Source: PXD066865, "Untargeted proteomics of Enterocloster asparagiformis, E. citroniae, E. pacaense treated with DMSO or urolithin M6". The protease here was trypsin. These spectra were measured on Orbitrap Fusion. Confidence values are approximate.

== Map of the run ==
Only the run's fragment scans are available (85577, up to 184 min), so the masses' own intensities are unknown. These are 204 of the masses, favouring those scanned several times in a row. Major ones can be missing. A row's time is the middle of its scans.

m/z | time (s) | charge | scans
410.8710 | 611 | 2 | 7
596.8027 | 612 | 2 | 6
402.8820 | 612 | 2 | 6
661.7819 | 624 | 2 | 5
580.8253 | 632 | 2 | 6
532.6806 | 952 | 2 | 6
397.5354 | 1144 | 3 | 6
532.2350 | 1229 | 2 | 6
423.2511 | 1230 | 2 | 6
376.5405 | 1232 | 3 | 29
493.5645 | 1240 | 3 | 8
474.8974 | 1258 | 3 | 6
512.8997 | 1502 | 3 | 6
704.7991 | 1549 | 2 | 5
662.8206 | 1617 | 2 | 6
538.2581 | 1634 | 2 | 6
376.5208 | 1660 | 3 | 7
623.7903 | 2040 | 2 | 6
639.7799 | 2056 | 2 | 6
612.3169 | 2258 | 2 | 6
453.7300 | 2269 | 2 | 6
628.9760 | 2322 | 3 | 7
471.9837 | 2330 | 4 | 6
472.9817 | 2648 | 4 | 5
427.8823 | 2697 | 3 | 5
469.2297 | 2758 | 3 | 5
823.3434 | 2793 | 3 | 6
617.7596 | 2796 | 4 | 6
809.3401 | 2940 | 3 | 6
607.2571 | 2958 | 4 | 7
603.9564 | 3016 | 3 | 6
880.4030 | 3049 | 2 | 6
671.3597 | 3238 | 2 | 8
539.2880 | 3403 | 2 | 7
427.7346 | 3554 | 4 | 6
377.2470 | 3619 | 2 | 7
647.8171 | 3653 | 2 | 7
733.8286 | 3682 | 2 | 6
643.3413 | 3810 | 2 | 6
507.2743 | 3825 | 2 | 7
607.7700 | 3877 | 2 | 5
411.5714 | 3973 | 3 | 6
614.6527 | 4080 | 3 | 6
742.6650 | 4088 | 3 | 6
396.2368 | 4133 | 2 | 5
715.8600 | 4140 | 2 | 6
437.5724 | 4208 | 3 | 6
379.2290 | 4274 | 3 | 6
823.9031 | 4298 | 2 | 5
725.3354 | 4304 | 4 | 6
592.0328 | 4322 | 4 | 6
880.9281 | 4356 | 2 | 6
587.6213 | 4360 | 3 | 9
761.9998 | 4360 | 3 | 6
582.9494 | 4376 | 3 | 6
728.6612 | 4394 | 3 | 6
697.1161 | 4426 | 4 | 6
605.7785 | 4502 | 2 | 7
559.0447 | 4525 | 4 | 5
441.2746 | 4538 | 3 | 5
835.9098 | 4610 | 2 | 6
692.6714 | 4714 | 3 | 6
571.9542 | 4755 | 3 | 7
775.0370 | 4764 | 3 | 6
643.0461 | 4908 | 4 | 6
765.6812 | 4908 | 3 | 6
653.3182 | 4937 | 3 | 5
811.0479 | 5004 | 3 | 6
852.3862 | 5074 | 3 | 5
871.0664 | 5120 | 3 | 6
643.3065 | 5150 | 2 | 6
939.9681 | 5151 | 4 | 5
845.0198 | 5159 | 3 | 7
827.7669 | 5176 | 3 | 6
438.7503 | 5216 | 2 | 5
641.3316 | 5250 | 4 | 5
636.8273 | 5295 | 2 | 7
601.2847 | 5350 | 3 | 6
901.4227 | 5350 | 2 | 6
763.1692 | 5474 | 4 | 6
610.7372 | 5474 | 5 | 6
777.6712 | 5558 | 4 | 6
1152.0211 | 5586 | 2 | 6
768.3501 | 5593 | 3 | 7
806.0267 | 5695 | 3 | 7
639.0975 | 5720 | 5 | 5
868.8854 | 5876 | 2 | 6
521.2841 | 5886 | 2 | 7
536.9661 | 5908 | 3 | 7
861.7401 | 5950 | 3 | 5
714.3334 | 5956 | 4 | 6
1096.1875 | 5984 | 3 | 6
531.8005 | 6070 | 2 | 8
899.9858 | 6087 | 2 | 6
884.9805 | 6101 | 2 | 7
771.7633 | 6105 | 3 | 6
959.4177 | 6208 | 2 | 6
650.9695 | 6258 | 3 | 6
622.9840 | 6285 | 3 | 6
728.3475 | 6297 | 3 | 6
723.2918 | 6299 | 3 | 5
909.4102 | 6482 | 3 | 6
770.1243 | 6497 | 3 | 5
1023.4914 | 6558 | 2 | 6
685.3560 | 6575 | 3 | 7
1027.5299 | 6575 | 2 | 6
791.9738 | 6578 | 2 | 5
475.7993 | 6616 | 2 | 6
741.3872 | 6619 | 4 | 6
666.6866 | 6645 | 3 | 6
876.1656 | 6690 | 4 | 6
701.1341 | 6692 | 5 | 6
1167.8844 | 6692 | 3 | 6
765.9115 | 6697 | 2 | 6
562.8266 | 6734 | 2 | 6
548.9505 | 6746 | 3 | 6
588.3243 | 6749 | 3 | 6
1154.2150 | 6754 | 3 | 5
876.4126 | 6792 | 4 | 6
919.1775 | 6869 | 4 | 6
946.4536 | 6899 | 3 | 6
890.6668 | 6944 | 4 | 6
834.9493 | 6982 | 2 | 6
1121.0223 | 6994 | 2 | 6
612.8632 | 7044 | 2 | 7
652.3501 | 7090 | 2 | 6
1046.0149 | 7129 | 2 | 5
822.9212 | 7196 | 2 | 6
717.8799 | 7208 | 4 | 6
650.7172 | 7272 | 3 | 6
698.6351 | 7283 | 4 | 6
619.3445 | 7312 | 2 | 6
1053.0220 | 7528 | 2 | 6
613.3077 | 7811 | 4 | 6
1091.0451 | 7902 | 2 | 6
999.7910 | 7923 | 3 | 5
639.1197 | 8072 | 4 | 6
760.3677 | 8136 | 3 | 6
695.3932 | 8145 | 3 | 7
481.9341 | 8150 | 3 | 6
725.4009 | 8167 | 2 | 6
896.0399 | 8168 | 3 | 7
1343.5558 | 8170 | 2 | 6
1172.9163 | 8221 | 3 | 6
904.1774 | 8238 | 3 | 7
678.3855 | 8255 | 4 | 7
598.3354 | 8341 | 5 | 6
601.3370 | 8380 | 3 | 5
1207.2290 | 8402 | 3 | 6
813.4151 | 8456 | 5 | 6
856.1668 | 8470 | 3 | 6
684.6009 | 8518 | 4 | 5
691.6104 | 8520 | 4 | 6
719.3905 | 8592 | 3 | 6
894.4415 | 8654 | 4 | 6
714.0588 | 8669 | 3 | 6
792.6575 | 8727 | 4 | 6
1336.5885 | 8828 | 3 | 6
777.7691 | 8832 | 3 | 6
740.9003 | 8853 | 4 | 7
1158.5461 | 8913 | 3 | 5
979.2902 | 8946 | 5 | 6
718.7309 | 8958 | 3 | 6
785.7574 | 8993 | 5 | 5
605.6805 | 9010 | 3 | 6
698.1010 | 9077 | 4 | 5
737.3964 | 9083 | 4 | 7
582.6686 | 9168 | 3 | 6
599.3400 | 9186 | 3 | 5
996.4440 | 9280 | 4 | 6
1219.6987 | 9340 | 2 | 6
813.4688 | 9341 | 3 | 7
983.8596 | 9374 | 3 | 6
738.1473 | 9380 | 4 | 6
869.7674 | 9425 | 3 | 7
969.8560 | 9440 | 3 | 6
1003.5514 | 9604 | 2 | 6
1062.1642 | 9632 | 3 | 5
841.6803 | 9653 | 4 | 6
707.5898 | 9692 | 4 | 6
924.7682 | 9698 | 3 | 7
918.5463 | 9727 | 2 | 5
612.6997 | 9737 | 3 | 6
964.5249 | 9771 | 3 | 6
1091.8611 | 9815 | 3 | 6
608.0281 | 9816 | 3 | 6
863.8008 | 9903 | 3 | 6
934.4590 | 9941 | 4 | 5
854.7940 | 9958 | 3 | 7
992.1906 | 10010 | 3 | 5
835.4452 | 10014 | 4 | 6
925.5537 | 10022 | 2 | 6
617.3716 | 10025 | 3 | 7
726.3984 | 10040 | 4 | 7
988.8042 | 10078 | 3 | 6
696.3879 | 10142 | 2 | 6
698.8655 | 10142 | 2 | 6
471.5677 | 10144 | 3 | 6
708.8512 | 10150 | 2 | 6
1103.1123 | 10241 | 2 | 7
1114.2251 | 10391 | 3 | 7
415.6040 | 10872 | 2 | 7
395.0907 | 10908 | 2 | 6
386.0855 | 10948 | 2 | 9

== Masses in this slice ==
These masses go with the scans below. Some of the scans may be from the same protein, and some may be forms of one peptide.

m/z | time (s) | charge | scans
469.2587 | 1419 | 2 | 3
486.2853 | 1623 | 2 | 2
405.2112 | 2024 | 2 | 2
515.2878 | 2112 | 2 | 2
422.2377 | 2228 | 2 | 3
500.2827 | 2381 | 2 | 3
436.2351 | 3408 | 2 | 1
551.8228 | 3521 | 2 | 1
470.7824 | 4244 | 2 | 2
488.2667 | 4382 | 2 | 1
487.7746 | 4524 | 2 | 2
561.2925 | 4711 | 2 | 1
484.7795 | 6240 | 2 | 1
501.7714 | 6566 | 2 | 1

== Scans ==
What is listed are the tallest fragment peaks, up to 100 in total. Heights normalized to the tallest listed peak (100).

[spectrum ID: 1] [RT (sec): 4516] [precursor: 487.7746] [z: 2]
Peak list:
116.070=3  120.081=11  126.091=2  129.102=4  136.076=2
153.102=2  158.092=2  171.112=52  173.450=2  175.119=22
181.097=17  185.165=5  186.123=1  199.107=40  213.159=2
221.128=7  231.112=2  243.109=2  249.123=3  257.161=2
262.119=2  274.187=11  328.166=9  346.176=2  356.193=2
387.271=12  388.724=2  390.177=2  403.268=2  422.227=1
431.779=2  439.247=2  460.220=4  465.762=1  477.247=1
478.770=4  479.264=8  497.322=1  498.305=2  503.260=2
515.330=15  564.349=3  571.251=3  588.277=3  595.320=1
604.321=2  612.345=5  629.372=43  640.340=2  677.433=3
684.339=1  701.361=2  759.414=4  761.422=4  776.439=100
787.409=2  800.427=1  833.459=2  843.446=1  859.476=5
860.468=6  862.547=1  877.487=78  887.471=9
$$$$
Ions assigned: 175.12 = y1 +R | 274.19 = y2 +V | 387.27 = y3 +L | 515.33 = y4 +Q | 629.37 = y5 +N | 776.44 = y6 +F | 388.72 = y6 2+ | 877.49 = y7 +T | 439.25 = y7 2+ | 199.11 = b2 +PT | 346.18 = b3 +F | 460.22 = b4 +N | 588.28 = b5 +Q | 701.36 = b6 +L | 800.43 = b7 +V | 158.09 = y1-NH3 | 257.16 = y2-NH3 | 497.32 = y4-H2O | 498.31 = y4-NH3 | 612.35 = y5-NH3 | 759.41 = y6-NH3 | 859.48 = y7-H2O | 860.47 = y7-NH3 | 181.10 = b2-H2O | 328.17 = b3-H2O | 571.25 = b5-NH3 | 684.34 = b6-NH3 | 171.11 = a2 | 478.77 = p-H2O 2+ | 479.26 = p-NH3 2+ | 185.17 = internal-LV-CO | 213.16 = internal-LV | 221.13 = internal-TF-CO | 231.11 = internal-TF-H2O | 243.11 = internal-NQ | 249.12 = internal-TF | 262.12 = internal-FN | 356.19 = internal-NQL | 390.18 = internal-FNQ | 503.26 = internal-FNQL | 120.08 = imm. F
Proposed peptide: PTFNQLVR
Posterior probability: 99%
From: a variant or close relative of Small ribosomal subunit protein uS12 (rpsL, A0A3E2VS61, Enterocloster citroniae)

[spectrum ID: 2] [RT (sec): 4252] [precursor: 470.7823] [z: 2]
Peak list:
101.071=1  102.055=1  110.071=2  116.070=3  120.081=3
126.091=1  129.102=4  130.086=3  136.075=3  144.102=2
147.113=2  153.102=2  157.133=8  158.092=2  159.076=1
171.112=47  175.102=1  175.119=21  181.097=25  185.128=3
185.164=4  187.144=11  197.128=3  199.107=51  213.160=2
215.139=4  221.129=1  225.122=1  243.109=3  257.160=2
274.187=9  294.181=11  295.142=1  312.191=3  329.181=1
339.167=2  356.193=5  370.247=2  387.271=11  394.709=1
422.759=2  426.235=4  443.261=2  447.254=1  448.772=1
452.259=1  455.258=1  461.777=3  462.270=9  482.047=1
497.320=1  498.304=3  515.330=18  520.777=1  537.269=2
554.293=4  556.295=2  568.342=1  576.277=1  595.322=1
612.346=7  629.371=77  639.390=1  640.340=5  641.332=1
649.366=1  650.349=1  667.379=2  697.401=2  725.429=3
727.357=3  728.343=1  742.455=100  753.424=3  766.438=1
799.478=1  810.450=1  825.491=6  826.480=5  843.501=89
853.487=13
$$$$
Ions assigned: 175.12 = y1 +R | 274.19 = y2 +V | 387.27 = y3 +L | 515.33 = y4 +Q | 629.37 = y5 +N | 742.46 = y6 +I | 843.50 = y7 +T | 199.11 = b2 +PT | 312.19 = b3 +I | 426.24 = b4 +N | 554.29 = b5 +Q | 667.38 = b6 +L | 766.44 = b7 +V | 158.09 = y1-NH3 | 257.16 = y2-NH3 | 370.25 = y3-NH3 | 497.32 = y4-H2O | 498.30 = y4-NH3 | 612.35 = y5-NH3 | 725.43 = y6-NH3 | 825.49 = y7-H2O | 826.48 = y7-NH3 | 181.10 = b2-H2O | 294.18 = b3-H2O | 537.27 = b5-NH3 | 649.37 = b6-H2O | 650.35 = b6-NH3 | 171.11 = a2 | 461.78 = p-H2O 2+ | 462.27 = p-NH3 2+ | 185.16 = internal-LV-CO | 187.14 = internal-TI-CO | 197.13 = internal-TI-H2O | 213.16 = internal-LV | 215.14 = internal-TI | 243.11 = internal-NQ | 329.18 = internal-TIN | 356.19 = internal-INQ | 455.26 = internal-NQLV | 101.07 = imm. Q
Proposed peptide: PTINQLVR
Posterior probability: 99%
From: Small ribosomal subunit protein uS12 (rpsL, A0A3E2VS61, Enterocloster citroniae)

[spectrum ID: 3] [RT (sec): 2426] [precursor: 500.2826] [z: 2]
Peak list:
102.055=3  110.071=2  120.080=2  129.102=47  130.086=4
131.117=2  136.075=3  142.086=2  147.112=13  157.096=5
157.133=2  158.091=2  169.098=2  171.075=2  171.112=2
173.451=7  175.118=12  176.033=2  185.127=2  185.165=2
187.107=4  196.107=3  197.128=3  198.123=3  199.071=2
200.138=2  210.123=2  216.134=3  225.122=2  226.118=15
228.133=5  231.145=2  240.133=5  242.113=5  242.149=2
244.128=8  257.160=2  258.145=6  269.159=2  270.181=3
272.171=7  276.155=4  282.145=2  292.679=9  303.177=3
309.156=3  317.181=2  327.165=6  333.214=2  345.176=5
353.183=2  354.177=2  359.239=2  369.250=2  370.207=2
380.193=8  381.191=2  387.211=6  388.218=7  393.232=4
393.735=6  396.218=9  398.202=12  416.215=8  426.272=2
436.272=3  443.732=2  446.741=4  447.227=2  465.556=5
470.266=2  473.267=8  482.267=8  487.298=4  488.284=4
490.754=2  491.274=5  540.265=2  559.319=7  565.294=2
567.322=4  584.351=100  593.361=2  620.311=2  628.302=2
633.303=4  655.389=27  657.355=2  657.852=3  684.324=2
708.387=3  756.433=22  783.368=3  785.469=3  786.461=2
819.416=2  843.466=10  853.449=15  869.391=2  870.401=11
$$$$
Ions assigned: 175.12 = y1 +R | 303.18 = y2 +Q | 487.30 = y4 +AL | 584.35 = y5 +P | 292.68 = y5 2+ | 655.39 = y6 +A | 756.43 = y7 +T | 843.47 = y8 +S | 157.10 = b1 +(+27.99)-K | 244.13 = b2 +S | 345.18 = b3 +T | 416.22 = b4 +A | 158.09 = y1-NH3 | 470.27 = y4-NH3 | 567.32 = y5-NH3 | 370.21 = y7-NH3 2+ | 226.12 = b2-H2O | 327.17 = b3-H2O | 398.20 = b4-H2O | 129.10 = a1 | 216.13 = a2 | 317.18 = a3 | 388.22 = a4 | 491.27 = p-H2O 2+ | 157.13 = internal-AL-CO | 169.10 = internal-AP | 185.13 = internal-AL | 240.13 = internal-APA | 242.15 = internal-LQ
Proposed peptide: (+27.99)-KSTAPALQR
Posterior probability: 40%
Also possible: K(+27.99)STAPALQR 30%; KS(+27.99)TAPALQR 20%
From: Small ribosomal subunit protein uS12 (rpsL, A0A3E2VS61, Enterocloster citroniae)

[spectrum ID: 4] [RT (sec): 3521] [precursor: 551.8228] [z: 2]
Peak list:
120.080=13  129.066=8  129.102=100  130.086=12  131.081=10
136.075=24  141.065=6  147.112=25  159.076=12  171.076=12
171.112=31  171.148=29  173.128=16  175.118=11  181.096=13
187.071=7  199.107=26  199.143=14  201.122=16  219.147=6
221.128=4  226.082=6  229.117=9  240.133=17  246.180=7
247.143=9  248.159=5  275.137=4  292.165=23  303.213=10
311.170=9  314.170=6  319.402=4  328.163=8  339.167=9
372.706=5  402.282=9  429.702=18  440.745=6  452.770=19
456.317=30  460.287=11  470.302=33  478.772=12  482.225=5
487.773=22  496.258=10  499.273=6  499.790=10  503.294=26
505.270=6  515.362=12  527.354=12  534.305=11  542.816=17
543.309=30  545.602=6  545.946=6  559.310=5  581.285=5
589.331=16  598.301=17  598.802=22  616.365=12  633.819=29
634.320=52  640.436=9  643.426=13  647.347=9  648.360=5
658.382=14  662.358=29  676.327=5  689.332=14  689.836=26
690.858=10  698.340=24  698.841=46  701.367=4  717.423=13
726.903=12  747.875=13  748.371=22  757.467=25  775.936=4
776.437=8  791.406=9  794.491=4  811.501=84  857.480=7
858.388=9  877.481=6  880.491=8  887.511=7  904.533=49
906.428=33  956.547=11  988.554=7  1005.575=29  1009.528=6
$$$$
Against scan 1, the neutral mass is about 128.10 Da heavier. Shared peaks include that scan's b2 and b6. Shifted by that mass: scan 1's y1 to 303.21 (y2 here), y2 to 402.28 (y3 here), y3 to 515.36 (y4 here), y4 to 643.43 (y5 here), y5 to 757.47 (y6 here).
Ions assigned: 147.11 = y1 +K | 303.21 = y2 +R | 402.28 = y3 +V | 515.36 = y4 +L | 643.43 = y5 +Q | 757.47 = y6 +N | 904.53 = y7 +F | 452.77 = y7 2+ | 1005.58 = y8 +T | 503.29 = y8 2+ | 199.11 = b2 +PT | 701.37 = b6 | 478.77 = b8 2+ +VR | 129.10 = y1-H2O | 130.09 = y1-NH3 | 887.51 = y7-NH3 | 988.55 = y8-NH3 | 181.10 = b2-H2O | 328.16 = b3-H2O | 171.11 = a2 | 542.82 = p-H2O 2+ | 543.31 = p-NH3 2+ | 120.08 = imm. F
Proposed peptide: PTFNQLVRK
Posterior probability: 99%
From: a variant or close relative of Small ribosomal subunit protein uS12 (rpsL, A0A3E2VS61, Enterocloster citroniae)
Likely also present: VVDEPAYVGR [z=2] - 175.12 = y1 | 199.14 = b2 | 314.17 = b3 | 662.36 = y6 | 791.41 = y7 | 906.43 = y8

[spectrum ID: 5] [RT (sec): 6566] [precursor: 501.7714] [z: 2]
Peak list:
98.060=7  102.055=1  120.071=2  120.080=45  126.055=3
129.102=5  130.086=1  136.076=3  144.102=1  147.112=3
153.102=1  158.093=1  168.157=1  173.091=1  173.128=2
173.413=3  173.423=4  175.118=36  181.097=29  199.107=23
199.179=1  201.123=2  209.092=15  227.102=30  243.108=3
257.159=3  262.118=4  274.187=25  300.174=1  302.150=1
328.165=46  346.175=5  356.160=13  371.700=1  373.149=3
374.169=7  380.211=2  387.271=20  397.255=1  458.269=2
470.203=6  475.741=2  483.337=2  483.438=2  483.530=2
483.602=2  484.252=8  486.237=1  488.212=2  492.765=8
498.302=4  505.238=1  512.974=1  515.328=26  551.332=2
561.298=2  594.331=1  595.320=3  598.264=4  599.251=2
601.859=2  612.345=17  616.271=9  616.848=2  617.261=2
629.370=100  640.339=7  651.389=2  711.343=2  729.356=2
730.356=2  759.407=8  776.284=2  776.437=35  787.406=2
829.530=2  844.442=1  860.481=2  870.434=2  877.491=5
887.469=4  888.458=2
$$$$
Against scan 1, this peptide measures about 27.99 Da heavier. The peaks in common include scan 1's y1, y2, y3, y4, y5, y6 and y7. Moved by the same mass: that scan's b2 to 227.10, b3 to 374.17, b4 to 488.21, b5 to 616.27, b6 to 729.36.
Ions assigned: 175.12 = y1 +R | 274.19 = y2 +V | 387.27 = y3 +L | 515.33 = y4 +Q | 629.37 = y5 +N | 776.44 = y6 +F | 877.49 = y7 +T | 126.06 = b1 +(+27.99)-P | 227.10 = b2 +T | 374.17 = b3 +F | 488.21 = b4 +N | 616.27 = b5 +Q | 729.36 = b6 +L | 158.09 = y1-NH3 | 257.16 = y2-NH3 | 498.30 = y4-NH3 | 612.35 = y5-NH3 | 759.41 = y6-NH3 | 380.21 = y6-NH3 2+ | 209.09 = b2-H2O | 356.16 = b3-H2O | 470.20 = b4-H2O | 598.26 = b5-H2O | 599.25 = b5-NH3 | 711.34 = b6-H2O | 98.06 = a1 | 199.11 = a2 | 346.18 = a3 | 492.77 = p-H2O 2+ | 243.11 = internal-NQ | 262.12 = internal-FN | 120.08 = imm. F
Proposed peptide: (+27.99)-PTFNQLVR
Posterior probability: 65%
Also possible: PT(+27.99)FNQLVR 20%
From: a variant or close relative of Small ribosomal subunit protein uS12 (rpsL, A0A3E2VS61, Enterocloster citroniae)

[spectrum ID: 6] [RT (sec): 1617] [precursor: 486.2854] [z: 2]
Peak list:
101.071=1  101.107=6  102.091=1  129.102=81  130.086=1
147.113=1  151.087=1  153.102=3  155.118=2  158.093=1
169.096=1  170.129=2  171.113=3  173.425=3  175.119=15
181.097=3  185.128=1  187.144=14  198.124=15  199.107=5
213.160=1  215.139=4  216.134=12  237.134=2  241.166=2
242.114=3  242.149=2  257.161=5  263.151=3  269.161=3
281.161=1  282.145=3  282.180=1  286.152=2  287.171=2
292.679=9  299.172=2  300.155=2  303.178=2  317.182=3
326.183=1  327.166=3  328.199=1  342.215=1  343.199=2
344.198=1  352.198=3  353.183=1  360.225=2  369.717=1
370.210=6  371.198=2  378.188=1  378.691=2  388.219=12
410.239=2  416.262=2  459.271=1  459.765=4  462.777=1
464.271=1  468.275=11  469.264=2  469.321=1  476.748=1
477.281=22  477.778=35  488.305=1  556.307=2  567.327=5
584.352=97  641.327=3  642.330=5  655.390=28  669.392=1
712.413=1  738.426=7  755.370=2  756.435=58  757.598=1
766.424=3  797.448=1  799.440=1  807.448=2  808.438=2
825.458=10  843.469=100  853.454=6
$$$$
Ions assigned: 175.12 = y1 +R | 303.18 = y2 +Q | 416.26 = y3 +L | 584.35 = y5 +PA | 292.68 = y5 2+ | 655.39 = y6 +A | 328.20 = y6 2+ | 756.44 = y7 +T | 843.47 = y8 +S | 216.13 = b2 +KS | 317.18 = b3 +T | 388.22 = b4 +A | 556.31 = b6 +PA | 669.39 = b7 +L | 797.45 = b8 +Q | 158.09 = y1-NH3 | 286.15 = y2-NH3 | 567.33 = y5-NH3 | 738.43 = y7-H2O | 369.72 = y7-H2O 2+ | 825.46 = y8-H2O | 198.12 = b2-H2O | 199.11 = b2-NH3 | 299.17 = b3-H2O | 300.16 = b3-NH3 | 370.21 = b4-H2O | 101.11 = a1 | 360.23 = a4 | 477.28 = p-H2O 2+ | 477.78 = p-NH3 2+ | 169.10 = internal-AP | 185.13 = internal-AL | 242.15 = internal-LQ | 282.18 = internal-PAL | 410.24 = internal-PALQ | 101.07 = imm. Q
Proposed peptide: KSTAPALQR
Posterior probability: 99%
From: Small ribosomal subunit protein uS12 (rpsL, A0A3E2VS61, Enterocloster citroniae)

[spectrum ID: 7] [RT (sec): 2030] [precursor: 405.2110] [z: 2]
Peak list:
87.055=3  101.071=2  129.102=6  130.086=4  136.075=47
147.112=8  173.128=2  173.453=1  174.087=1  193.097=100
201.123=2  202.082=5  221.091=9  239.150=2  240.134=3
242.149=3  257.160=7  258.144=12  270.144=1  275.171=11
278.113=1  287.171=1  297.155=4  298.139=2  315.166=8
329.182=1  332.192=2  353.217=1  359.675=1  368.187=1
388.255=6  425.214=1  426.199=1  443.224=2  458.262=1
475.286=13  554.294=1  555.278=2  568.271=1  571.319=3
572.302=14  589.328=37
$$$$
Ions assigned: 147.11 = y1 +K | 275.17 = y2 +Q | 388.26 = y3 +L | 475.29 = y4 +S | 589.33 = y5 +N | 221.09 = b2 +GY | 129.10 = y1-H2O | 130.09 = y1-NH3 | 257.16 = y2-H2O | 258.14 = y2-NH3 | 458.26 = y4-NH3 | 571.32 = y5-H2O | 572.30 = y5-NH3 | 368.19 = y6-NH3 2+ | 193.10 = a2 | 173.13 = internal-SL-CO | 174.09 = internal-NS-CO | 201.12 = internal-SL | 202.08 = internal-NS | 242.15 = internal-LQ | 278.11 = internal-YN | 297.16 = internal-NSL-H2O | 315.17 = internal-NSL | 329.18 = internal-SLQ | 443.22 = internal-NSLQ | 87.06 = imm. N | 101.07 = imm. Q | 136.08 = imm. Y
Proposed peptide: GYNSLQK
Posterior probability: 99%
From: Small ribosomal subunit protein uS12 (rpsL, A0A3E2VS61, Enterocloster citroniae)

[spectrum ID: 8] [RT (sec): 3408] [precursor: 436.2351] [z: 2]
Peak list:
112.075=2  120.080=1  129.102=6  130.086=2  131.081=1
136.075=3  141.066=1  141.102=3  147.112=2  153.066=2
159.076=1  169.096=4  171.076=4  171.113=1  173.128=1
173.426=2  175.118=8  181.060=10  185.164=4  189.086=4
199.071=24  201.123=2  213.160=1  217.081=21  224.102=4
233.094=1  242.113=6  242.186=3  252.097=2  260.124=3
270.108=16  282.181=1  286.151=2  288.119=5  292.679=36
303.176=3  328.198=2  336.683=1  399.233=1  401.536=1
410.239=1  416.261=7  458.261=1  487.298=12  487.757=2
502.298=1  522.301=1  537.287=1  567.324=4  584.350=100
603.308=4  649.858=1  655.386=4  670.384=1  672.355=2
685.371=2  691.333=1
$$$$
Relative to scan 6, the neutral mass is about 100.10 Da lighter. Shared peaks include scan 6's y1, y2, y3, y5, y5 2+, y6 and y6 2+. Moved by the same mass: scan 6's b3 to 217.08 (b2 here), b4 to 288.12 (b3 here).
Ions assigned: 175.12 = y1 +R | 303.18 = y2 +Q | 416.26 = y3 +L | 487.30 = y4 +A | 584.35 = y5 +P | 292.68 = y5 2+ | 655.39 = y6 +A | 328.20 = y6 2+ | 217.08 = b2 +(+27.99)-ST | 288.12 = b3 +A | 286.15 = y2-NH3 | 399.23 = y3-NH3 | 567.32 = y5-NH3 | 199.07 = b2-H2O | 270.11 = b3-H2O | 189.09 = a2 | 260.12 = a3 | 141.10 = internal-AP-CO | 169.10 = internal-AP | 282.18 = internal-PAL | 410.24 = internal-PALQ
Proposed peptide: (+27.99)-STAPALQR
Posterior probability: 70%
Also possible: S(+27.99)TAPALQR 15%
From: Small ribosomal subunit protein uS12 (rpsL, A0A3E2VS61, Enterocloster citroniae)

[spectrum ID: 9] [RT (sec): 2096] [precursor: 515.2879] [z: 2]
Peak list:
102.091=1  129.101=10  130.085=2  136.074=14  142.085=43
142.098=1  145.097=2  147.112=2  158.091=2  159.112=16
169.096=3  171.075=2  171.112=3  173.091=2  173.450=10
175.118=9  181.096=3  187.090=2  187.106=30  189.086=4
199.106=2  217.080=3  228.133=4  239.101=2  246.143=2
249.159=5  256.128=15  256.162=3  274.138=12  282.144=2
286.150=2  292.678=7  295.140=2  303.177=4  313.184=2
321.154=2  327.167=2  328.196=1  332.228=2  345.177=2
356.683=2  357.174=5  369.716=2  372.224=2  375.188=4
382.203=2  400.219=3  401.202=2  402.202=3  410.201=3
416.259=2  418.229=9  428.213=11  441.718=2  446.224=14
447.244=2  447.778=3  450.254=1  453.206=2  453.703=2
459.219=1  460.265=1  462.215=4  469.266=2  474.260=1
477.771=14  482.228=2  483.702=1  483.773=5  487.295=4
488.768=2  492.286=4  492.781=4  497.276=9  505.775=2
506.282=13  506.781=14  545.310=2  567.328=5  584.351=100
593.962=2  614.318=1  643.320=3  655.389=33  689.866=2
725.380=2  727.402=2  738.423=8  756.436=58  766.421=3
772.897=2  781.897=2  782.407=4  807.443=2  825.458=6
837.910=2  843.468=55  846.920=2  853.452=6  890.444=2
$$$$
Relative to scan 6, this peptide measures about 58.01 Da heavier. Recurring here: scan 6's y2, y3, y5, y5 2+, y6, y6 2+, y7 and y8. Shifted by that mass: that scan's b2 to 274.14, b3 to 375.19, b4 to 446.22, b6 to 614.32, b7 to 727.40.
Ions assigned: 175.12 = y1 +R | 303.18 = y2 +Q | 416.26 = y3 +L | 487.30 = y4 +A | 584.35 = y5 +P | 292.68 = y5 2+ | 655.39 = y6 +A | 328.20 = y6 2+ | 756.44 = y7 +T | 843.47 = y8 +S | 274.14 = b2 +K(+58.01)S | 375.19 = b3 +T | 446.22 = b4 +A | 614.32 = b6 +PA | 727.40 = b7 +L | 158.09 = y1-NH3 | 286.15 = y2-NH3 | 567.33 = y5-NH3 | 738.42 = y7-H2O | 369.72 = y7-H2O 2+ | 825.46 = y8-H2O | 256.13 = b2-H2O | 357.17 = b3-H2O | 428.21 = b4-H2O | 159.11 = a1 | 246.14 = a2 | 418.23 = a4 | 506.28 = p-H2O 2+ | 506.78 = p-NH3 2+ | 145.10 = internal-TA-CO | 169.10 = internal-AP | 171.08 = internal-ST-H2O | 173.09 = internal-TA | 189.09 = internal-ST | 313.18 = internal-ALQ
Proposed peptide: K(+58.01)STAPALQR
Posterior probability: 75%
From: Small ribosomal subunit protein uS12 (rpsL, A0A3E2VS61, Enterocloster citroniae), if the peptide is right

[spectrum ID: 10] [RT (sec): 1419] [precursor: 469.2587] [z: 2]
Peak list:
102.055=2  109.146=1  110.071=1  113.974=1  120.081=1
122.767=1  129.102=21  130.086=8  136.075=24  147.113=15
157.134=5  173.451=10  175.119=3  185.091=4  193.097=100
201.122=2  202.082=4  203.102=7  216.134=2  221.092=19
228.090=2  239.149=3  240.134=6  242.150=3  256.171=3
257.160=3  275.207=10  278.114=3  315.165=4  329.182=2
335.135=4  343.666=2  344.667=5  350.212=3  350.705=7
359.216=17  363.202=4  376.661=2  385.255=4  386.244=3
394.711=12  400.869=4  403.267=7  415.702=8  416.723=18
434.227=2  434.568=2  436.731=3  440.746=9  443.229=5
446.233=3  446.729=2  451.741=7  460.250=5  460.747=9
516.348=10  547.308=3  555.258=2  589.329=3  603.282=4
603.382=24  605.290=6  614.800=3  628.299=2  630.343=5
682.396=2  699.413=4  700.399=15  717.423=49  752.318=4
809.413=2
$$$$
Against scan 7, this peptide measures about 128.10 Da heavier. The peaks in common include that scan's b2 and y1. Moved by the same mass: scan 7's y2 to 403.27 (y3 here), y3 to 516.35 (y4 here), y4 to 603.38 (y5 here), y5 to 717.42 (y6 here).
Ions assigned: 147.11 = y1 +K | 275.21 = y2 +K | 403.27 = y3 +Q | 516.35 = y4 +L | 603.38 = y5 +S | 717.42 = y6 +N | 359.22 = y6 2+ | 440.75 = y7 2+ +Y | 221.09 = b2 +GY | 335.14 = b3 +N | 129.10 = y1-H2O | 130.09 = y1-NH3 | 385.26 = y3-H2O | 386.24 = y3-NH3 | 699.41 = y6-H2O | 700.40 = y6-NH3 | 350.21 = y6-H2O 2+ | 350.71 = y6-NH3 2+ | 193.10 = a2 | 460.25 = p-H2O 2+ | 460.75 = p-NH3 2+ | 201.12 = internal-SL | 202.08 = internal-NS | 242.15 = internal-LQ | 257.16 = internal-QK | 278.11 = internal-YN | 315.17 = internal-NSL | 329.18 = internal-SLQ | 136.08 = imm. Y
Proposed peptide: GYNSLQKK
Posterior probability: 99%
From: Small ribosomal subunit protein uS12 (rpsL, A0A3E2VS61, Enterocloster citroniae)

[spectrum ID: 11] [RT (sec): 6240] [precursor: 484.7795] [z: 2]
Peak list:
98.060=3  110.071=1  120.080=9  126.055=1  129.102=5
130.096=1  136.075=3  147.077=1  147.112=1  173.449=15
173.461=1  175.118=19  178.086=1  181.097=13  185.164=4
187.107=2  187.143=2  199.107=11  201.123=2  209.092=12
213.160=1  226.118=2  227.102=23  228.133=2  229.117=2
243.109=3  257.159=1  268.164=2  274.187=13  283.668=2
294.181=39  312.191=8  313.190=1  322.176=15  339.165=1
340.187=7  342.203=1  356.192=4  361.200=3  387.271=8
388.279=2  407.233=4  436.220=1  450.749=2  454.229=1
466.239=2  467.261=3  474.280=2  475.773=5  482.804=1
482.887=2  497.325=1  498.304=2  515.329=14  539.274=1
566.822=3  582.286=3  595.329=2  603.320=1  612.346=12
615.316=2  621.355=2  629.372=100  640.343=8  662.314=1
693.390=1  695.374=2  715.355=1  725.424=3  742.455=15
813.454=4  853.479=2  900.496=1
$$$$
Compared with scan 2, this peptide measures about 27.99 Da heavier. Shared peaks include scan 2's y1, y2, y3, y4, y5 and y6. Shifted by that mass: scan 2's b2 to 227.10, b3 to 340.19, b4 to 454.23, b5 to 582.29, b6 to 695.37.
Ions assigned: 175.12 = y1 +R | 274.19 = y2 +V | 387.27 = y3 +L | 515.33 = y4 +Q | 629.37 = y5 +N | 742.46 = y6 +I | 126.06 = b1 +(+27.99)-P | 227.10 = b2 +T | 340.19 = b3 +I | 454.23 = b4 +N | 582.29 = b5 +Q | 695.37 = b6 +L | 257.16 = y2-NH3 | 498.30 = y4-NH3 | 612.35 = y5-NH3 | 725.42 = y6-NH3 | 209.09 = b2-H2O | 322.18 = b3-H2O | 436.22 = b4-H2O | 98.06 = a1 | 199.11 = a2 | 312.19 = a3 | 475.77 = p-H2O 2+ | 185.16 = internal-LV-CO | 213.16 = internal-LV | 228.13 = internal-IN | 243.11 = internal-NQ | 356.19 = internal-INQ
Proposed peptide: (+27.99)-PTINQLVR
Posterior probability: 75%
Also possible: PT(+27.99)INQLVR 15%
From: Small ribosomal subunit protein uS12 (rpsL, A0A3E2VS61, Enterocloster citroniae)

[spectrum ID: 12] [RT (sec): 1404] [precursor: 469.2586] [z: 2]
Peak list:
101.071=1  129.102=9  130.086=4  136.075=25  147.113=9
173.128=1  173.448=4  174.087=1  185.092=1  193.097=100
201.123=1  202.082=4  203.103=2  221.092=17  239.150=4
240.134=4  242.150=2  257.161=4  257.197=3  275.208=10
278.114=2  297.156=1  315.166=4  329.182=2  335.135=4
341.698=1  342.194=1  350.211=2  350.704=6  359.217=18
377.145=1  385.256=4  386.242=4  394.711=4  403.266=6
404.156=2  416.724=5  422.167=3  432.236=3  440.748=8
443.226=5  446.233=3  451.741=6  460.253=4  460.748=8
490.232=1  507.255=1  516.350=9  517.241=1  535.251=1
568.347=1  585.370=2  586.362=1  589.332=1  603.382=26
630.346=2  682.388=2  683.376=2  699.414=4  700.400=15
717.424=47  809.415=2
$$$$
Same precursor as scan 10 and at about the same time. The peaks in common include scan 10's y1, y2, y3, y4, y5, y6, y6 2+ and y7 2+.
Ions assigned: 147.11 = y1 +K | 275.21 = y2 +K | 403.27 = y3 +Q | 516.35 = y4 +L | 603.38 = y5 +S | 717.42 = y6 +N | 359.22 = y6 2+ | 440.75 = y7 2+ +Y | 221.09 = b2 +GY | 335.14 = b3 +N | 422.17 = b4 +S | 535.25 = b5 +L | 129.10 = y1-H2O | 130.09 = y1-NH3 | 257.20 = y2-H2O | 385.26 = y3-H2O | 386.24 = y3-NH3 | 585.37 = y5-H2O | 699.41 = y6-H2O | 700.40 = y6-NH3 | 350.21 = y6-H2O 2+ | 350.70 = y6-NH3 2+ | 432.24 = y7-NH3 2+ | 404.16 = b4-H2O | 517.24 = b5-H2O | 193.10 = a2 | 507.26 = a5 | 460.25 = p-H2O 2+ | 460.75 = p-NH3 2+ | 173.13 = internal-SL-CO | 174.09 = internal-NS-CO | 201.12 = internal-SL | 202.08 = internal-NS | 242.15 = internal-LQ | 257.16 = internal-QK | 278.11 = internal-YN | 297.16 = internal-NSL-H2O | 315.17 = internal-NSL | 329.18 = internal-SLQ | 443.23 = internal-NSLQ | 101.07 = imm. Q | 136.08 = imm. Y
Proposed peptide: GYNSLQKK
Posterior probability: 99%
From: Small ribosomal subunit protein uS12 (rpsL, A0A3E2VS61, Enterocloster citroniae)

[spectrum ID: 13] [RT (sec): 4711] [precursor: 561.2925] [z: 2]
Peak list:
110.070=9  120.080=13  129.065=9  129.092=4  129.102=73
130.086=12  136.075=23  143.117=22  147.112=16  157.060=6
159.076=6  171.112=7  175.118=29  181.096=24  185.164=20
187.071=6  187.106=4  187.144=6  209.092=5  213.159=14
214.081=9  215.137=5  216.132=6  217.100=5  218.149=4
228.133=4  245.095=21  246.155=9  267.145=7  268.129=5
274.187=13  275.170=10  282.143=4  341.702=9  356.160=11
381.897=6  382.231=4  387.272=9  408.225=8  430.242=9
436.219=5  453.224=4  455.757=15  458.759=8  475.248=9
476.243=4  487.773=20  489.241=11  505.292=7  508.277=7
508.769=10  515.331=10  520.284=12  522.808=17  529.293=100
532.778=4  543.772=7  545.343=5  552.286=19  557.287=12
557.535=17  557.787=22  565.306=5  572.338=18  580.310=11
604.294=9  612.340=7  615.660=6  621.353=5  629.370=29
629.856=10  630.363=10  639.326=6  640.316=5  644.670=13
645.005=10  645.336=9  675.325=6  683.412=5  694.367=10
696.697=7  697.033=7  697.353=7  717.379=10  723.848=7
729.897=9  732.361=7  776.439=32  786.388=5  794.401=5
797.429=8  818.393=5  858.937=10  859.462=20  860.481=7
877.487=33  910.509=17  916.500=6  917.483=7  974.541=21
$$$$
Compared with scan 1, this peptide measures about 147.04 Da heavier. The peaks in common include that scan's y1, y2, y3, y4, y5, y6 and y7.
Ions assigned: 175.12 = y1 +R | 274.19 = y2 +V | 387.27 = y3 +L | 515.33 = y4 +Q | 629.37 = y5 +N | 776.44 = y6 +F | 877.49 = y7 +T | 974.54 = y8 +P | 487.77 = y8 2+ | 245.10 = b2 +M(+15.99)P | 612.34 = y5-NH3 | 430.24 = y7-H2O 2+ | 181.10 = b2-CH4SO | 282.14 = b3-CH4SO | 217.10 = a2 | 529.29 = p-CH4SO 2+ | 552.29 = p-H2O 2+ | 120.08 = imm. F
Proposed peptide: M(+15.99)PTFNQLVR
Posterior probability: 99%
From: a variant or close relative of Small ribosomal subunit protein uS12 (rpsL, A0A3E2VS61, Enterocloster citroniae)

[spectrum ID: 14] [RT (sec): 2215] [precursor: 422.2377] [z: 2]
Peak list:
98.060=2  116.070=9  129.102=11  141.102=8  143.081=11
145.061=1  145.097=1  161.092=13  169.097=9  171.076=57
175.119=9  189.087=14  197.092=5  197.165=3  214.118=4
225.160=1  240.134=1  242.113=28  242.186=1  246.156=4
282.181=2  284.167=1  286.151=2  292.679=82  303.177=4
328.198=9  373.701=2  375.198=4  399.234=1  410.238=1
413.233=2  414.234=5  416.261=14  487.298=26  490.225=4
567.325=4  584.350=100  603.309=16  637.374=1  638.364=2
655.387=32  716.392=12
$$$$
Against scan 6, the neutral mass is about 128.10 Da lighter. Shared peaks include scan 6's y1, y2, y3, y5, y5 2+, y6 and y6 2+. Moved by the same mass: scan 6's b3 to 189.09 (b2 here).
Ions assigned: 175.12 = y1 +R | 303.18 = y2 +Q | 416.26 = y3 +L | 487.30 = y4 +A | 584.35 = y5 +P | 292.68 = y5 2+ | 655.39 = y6 +A | 328.20 = y6 2+ | 189.09 = b2 +ST | 286.15 = y2-NH3 | 399.23 = y3-NH3 | 567.33 = y5-NH3 | 284.17 = y5-NH3 2+ | 638.36 = y6-NH3 | 171.08 = b2-H2O | 242.11 = b3-H2O | 161.09 = a2 | 413.23 = p-H2O 2+ | 141.10 = internal-AP-CO | 169.10 = internal-AP | 240.13 = internal-APA | 282.18 = internal-PAL | 410.24 = internal-PALQ
Proposed peptide: STAPALQR
Posterior probability: 99%
From: Small ribosomal subunit protein uS12 (rpsL, A0A3E2VS61, Enterocloster citroniae)
Likely also present: KLLDEAR [z=2] - 242.19 = b2 | 246.16 = y2 | 375.20 = y3 | 490.23 = y4 | 603.31 = y5 | 716.39 = y6

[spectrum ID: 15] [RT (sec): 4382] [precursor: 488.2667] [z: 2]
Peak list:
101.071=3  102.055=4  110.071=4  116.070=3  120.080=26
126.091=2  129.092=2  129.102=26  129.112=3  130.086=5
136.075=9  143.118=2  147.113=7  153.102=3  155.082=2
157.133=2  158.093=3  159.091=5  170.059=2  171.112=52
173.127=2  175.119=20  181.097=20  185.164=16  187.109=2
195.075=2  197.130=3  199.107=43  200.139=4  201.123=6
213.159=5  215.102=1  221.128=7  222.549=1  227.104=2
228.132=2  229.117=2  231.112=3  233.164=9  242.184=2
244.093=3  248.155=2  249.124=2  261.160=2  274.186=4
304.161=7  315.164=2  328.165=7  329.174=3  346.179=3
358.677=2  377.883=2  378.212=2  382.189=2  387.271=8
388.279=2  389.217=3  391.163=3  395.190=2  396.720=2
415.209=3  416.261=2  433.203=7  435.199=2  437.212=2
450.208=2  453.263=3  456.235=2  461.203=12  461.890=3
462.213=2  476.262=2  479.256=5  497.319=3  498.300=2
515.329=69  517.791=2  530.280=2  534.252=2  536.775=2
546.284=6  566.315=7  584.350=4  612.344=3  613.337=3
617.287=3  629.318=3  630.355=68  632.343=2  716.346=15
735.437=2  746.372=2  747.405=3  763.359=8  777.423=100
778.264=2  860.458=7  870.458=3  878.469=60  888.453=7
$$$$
Compared with scan 1, this peptide measures about 0.98 Da heavier. Recurring here: that scan's b2, b3, y1, y2, y3 and y4. Shifted by that mass, divided by the ion's charge: scan 1's b4 to 461.20, y5 to 630.36, y6 to 777.42, y6 2+ to 389.22, y7 to 878.47.
Ions assigned: 175.12 = y1 +R | 274.19 = y2 +V | 387.27 = y3 +L | 515.33 = y4 +Q | 630.36 = y5 +N(+0.98) | 777.42 = y6 +F | 389.22 = y6 2+ | 878.47 = y7 +T | 199.11 = b2 +PT | 346.18 = b3 +F | 461.20 = b4 +N(+0.98) | 158.09 = y1-NH3 | 497.32 = y4-H2O | 498.30 = y4-NH3 | 860.46 = y7-H2O | 181.10 = b2-H2O | 328.17 = b3-H2O | 171.11 = a2 | 479.26 = p-H2O 2+ | 185.16 = internal-LV-CO | 213.16 = internal-LV | 221.13 = internal-TF-CO | 231.11 = internal-TF-H2O | 244.09 = internal-N(+0.98)Q | 249.12 = internal-TF | 391.16 = internal-FN(+0.98)Q | 101.07 = imm. Q | 120.08 = imm. F | 129.11 = imm. R
Proposed peptide: PTFN(+0.98)QLVR
Posterior probability: 99%
From: a variant or close relative of Small ribosomal subunit protein uS12 (rpsL, A0A3E2VS61, Enterocloster citroniae)

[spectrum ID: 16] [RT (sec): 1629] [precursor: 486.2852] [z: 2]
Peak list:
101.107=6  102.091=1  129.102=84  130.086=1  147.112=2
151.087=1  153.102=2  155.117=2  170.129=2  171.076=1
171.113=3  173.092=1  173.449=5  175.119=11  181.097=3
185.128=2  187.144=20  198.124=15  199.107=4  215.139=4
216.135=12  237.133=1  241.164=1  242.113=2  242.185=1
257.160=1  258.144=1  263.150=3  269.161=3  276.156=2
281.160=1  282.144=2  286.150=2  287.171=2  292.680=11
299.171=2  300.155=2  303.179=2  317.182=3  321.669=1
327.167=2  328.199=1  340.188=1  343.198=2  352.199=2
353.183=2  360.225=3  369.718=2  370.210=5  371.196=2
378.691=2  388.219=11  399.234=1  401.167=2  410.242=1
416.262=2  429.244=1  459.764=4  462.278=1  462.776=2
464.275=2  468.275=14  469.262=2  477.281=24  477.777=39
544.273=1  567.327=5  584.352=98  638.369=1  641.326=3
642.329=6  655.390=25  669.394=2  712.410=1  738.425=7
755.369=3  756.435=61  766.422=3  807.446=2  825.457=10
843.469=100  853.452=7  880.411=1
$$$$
The same precursor as scan 6 and at about the same time. Recurring here: that scan's y2, y3, y5, y5 2+, y6, y6 2+, y7 and y8.
Ions assigned: 175.12 = y1 +R | 303.18 = y2 +Q | 416.26 = y3 +L | 584.35 = y5 +PA | 292.68 = y5 2+ | 655.39 = y6 +A | 328.20 = y6 2+ | 756.44 = y7 +T | 843.47 = y8 +S | 216.14 = b2 +KS | 317.18 = b3 +T | 388.22 = b4 +A | 669.39 = b7 +PAL | 399.23 = b8 2+ +Q | 286.15 = y2-NH3 | 567.33 = y5-NH3 | 638.37 = y6-NH3 | 738.43 = y7-H2O | 369.72 = y7-H2O 2+ | 825.46 = y8-H2O | 198.12 = b2-H2O | 199.11 = b2-NH3 | 299.17 = b3-H2O | 300.16 = b3-NH3 | 370.21 = b4-H2O | 371.20 = b4-NH3 | 101.11 = a1 | 360.23 = a4 | 477.28 = p-H2O 2+ | 477.78 = p-NH3 2+ | 173.09 = internal-TA | 185.13 = internal-AL | 410.24 = internal-PALQ
Proposed peptide: KSTAPALQR
Posterior probability: 99%
From: Small ribosomal subunit protein uS12 (rpsL, A0A3E2VS61, Enterocloster citroniae)

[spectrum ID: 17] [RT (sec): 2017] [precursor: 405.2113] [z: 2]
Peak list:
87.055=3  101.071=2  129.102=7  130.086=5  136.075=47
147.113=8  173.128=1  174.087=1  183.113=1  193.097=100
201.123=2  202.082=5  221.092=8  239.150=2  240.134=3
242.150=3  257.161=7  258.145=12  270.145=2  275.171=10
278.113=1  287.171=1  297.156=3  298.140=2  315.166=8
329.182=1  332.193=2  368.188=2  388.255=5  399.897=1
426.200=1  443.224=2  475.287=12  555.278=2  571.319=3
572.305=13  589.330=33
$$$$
The same precursor as scan 7 and at about the same time. The peaks in common include scan 7's b2, y1, y2, y3, y4 and y5.
Ions assigned: 147.11 = y1 +K | 275.17 = y2 +Q | 388.26 = y3 +L | 475.29 = y4 +S | 589.33 = y5 +N | 221.09 = b2 +GY | 129.10 = y1-H2O | 130.09 = y1-NH3 | 257.16 = y2-H2O | 258.15 = y2-NH3 | 571.32 = y5-H2O | 572.31 = y5-NH3 | 368.19 = y6-NH3 2+ | 193.10 = a2 | 173.13 = internal-SL-CO | 174.09 = internal-NS-CO | 183.11 = internal-SL-H2O | 201.12 = internal-SL | 202.08 = internal-NS | 242.15 = internal-LQ | 278.11 = internal-YN | 297.16 = internal-NSL-H2O | 315.17 = internal-NSL | 329.18 = internal-SLQ | 443.22 = internal-NSLQ | 87.06 = imm. N | 101.07 = imm. Q | 136.08 = imm. Y
Proposed peptide: GYNSLQK
Posterior probability: 99%
From: Small ribosomal subunit protein uS12 (rpsL, A0A3E2VS61, Enterocloster citroniae)

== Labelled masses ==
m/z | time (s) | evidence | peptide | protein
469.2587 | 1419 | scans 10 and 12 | GYNSLQKK | rpsL
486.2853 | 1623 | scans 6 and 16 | KSTAPALQR | rpsL
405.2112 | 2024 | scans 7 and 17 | GYNSLQK | rpsL
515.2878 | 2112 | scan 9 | K(+58.01)STAPALQR (uncertain) | rpsL, if the peptide is right
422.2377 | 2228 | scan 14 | STAPALQR | rpsL
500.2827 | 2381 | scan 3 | (+27.99)-KSTAPALQR (site uncertain) | rpsL
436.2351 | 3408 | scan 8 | (+27.99)-STAPALQR (site uncertain) | rpsL
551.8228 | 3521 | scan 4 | PTFNQLVRK | a variant or close relative of rpsL
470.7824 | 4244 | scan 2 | PTINQLVR | rpsL
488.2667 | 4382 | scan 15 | PTFN(+0.98)QLVR | a variant or close relative of rpsL
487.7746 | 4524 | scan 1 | PTFNQLVR | a variant or close relative of rpsL
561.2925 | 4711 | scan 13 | M(+15.99)PTFNQLVR | a variant or close relative of rpsL
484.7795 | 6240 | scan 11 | (+27.99)-PTINQLVR (site uncertain) | rpsL
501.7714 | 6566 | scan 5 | (+27.99)-PTFNQLVR (site uncertain) | a variant or close relative of rpsL

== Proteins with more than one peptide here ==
- Scans 1, 2, 3, 4, 5, 6, 7, 8, 10, 11, 12, 13, 14, 15, 16 and 17: 8 peptides of Small ribosomal subunit protein uS12 (rpsL, A0A3E2VS61, Enterocloster citroniae) or of its close relatives. Scan 9 may belong here too.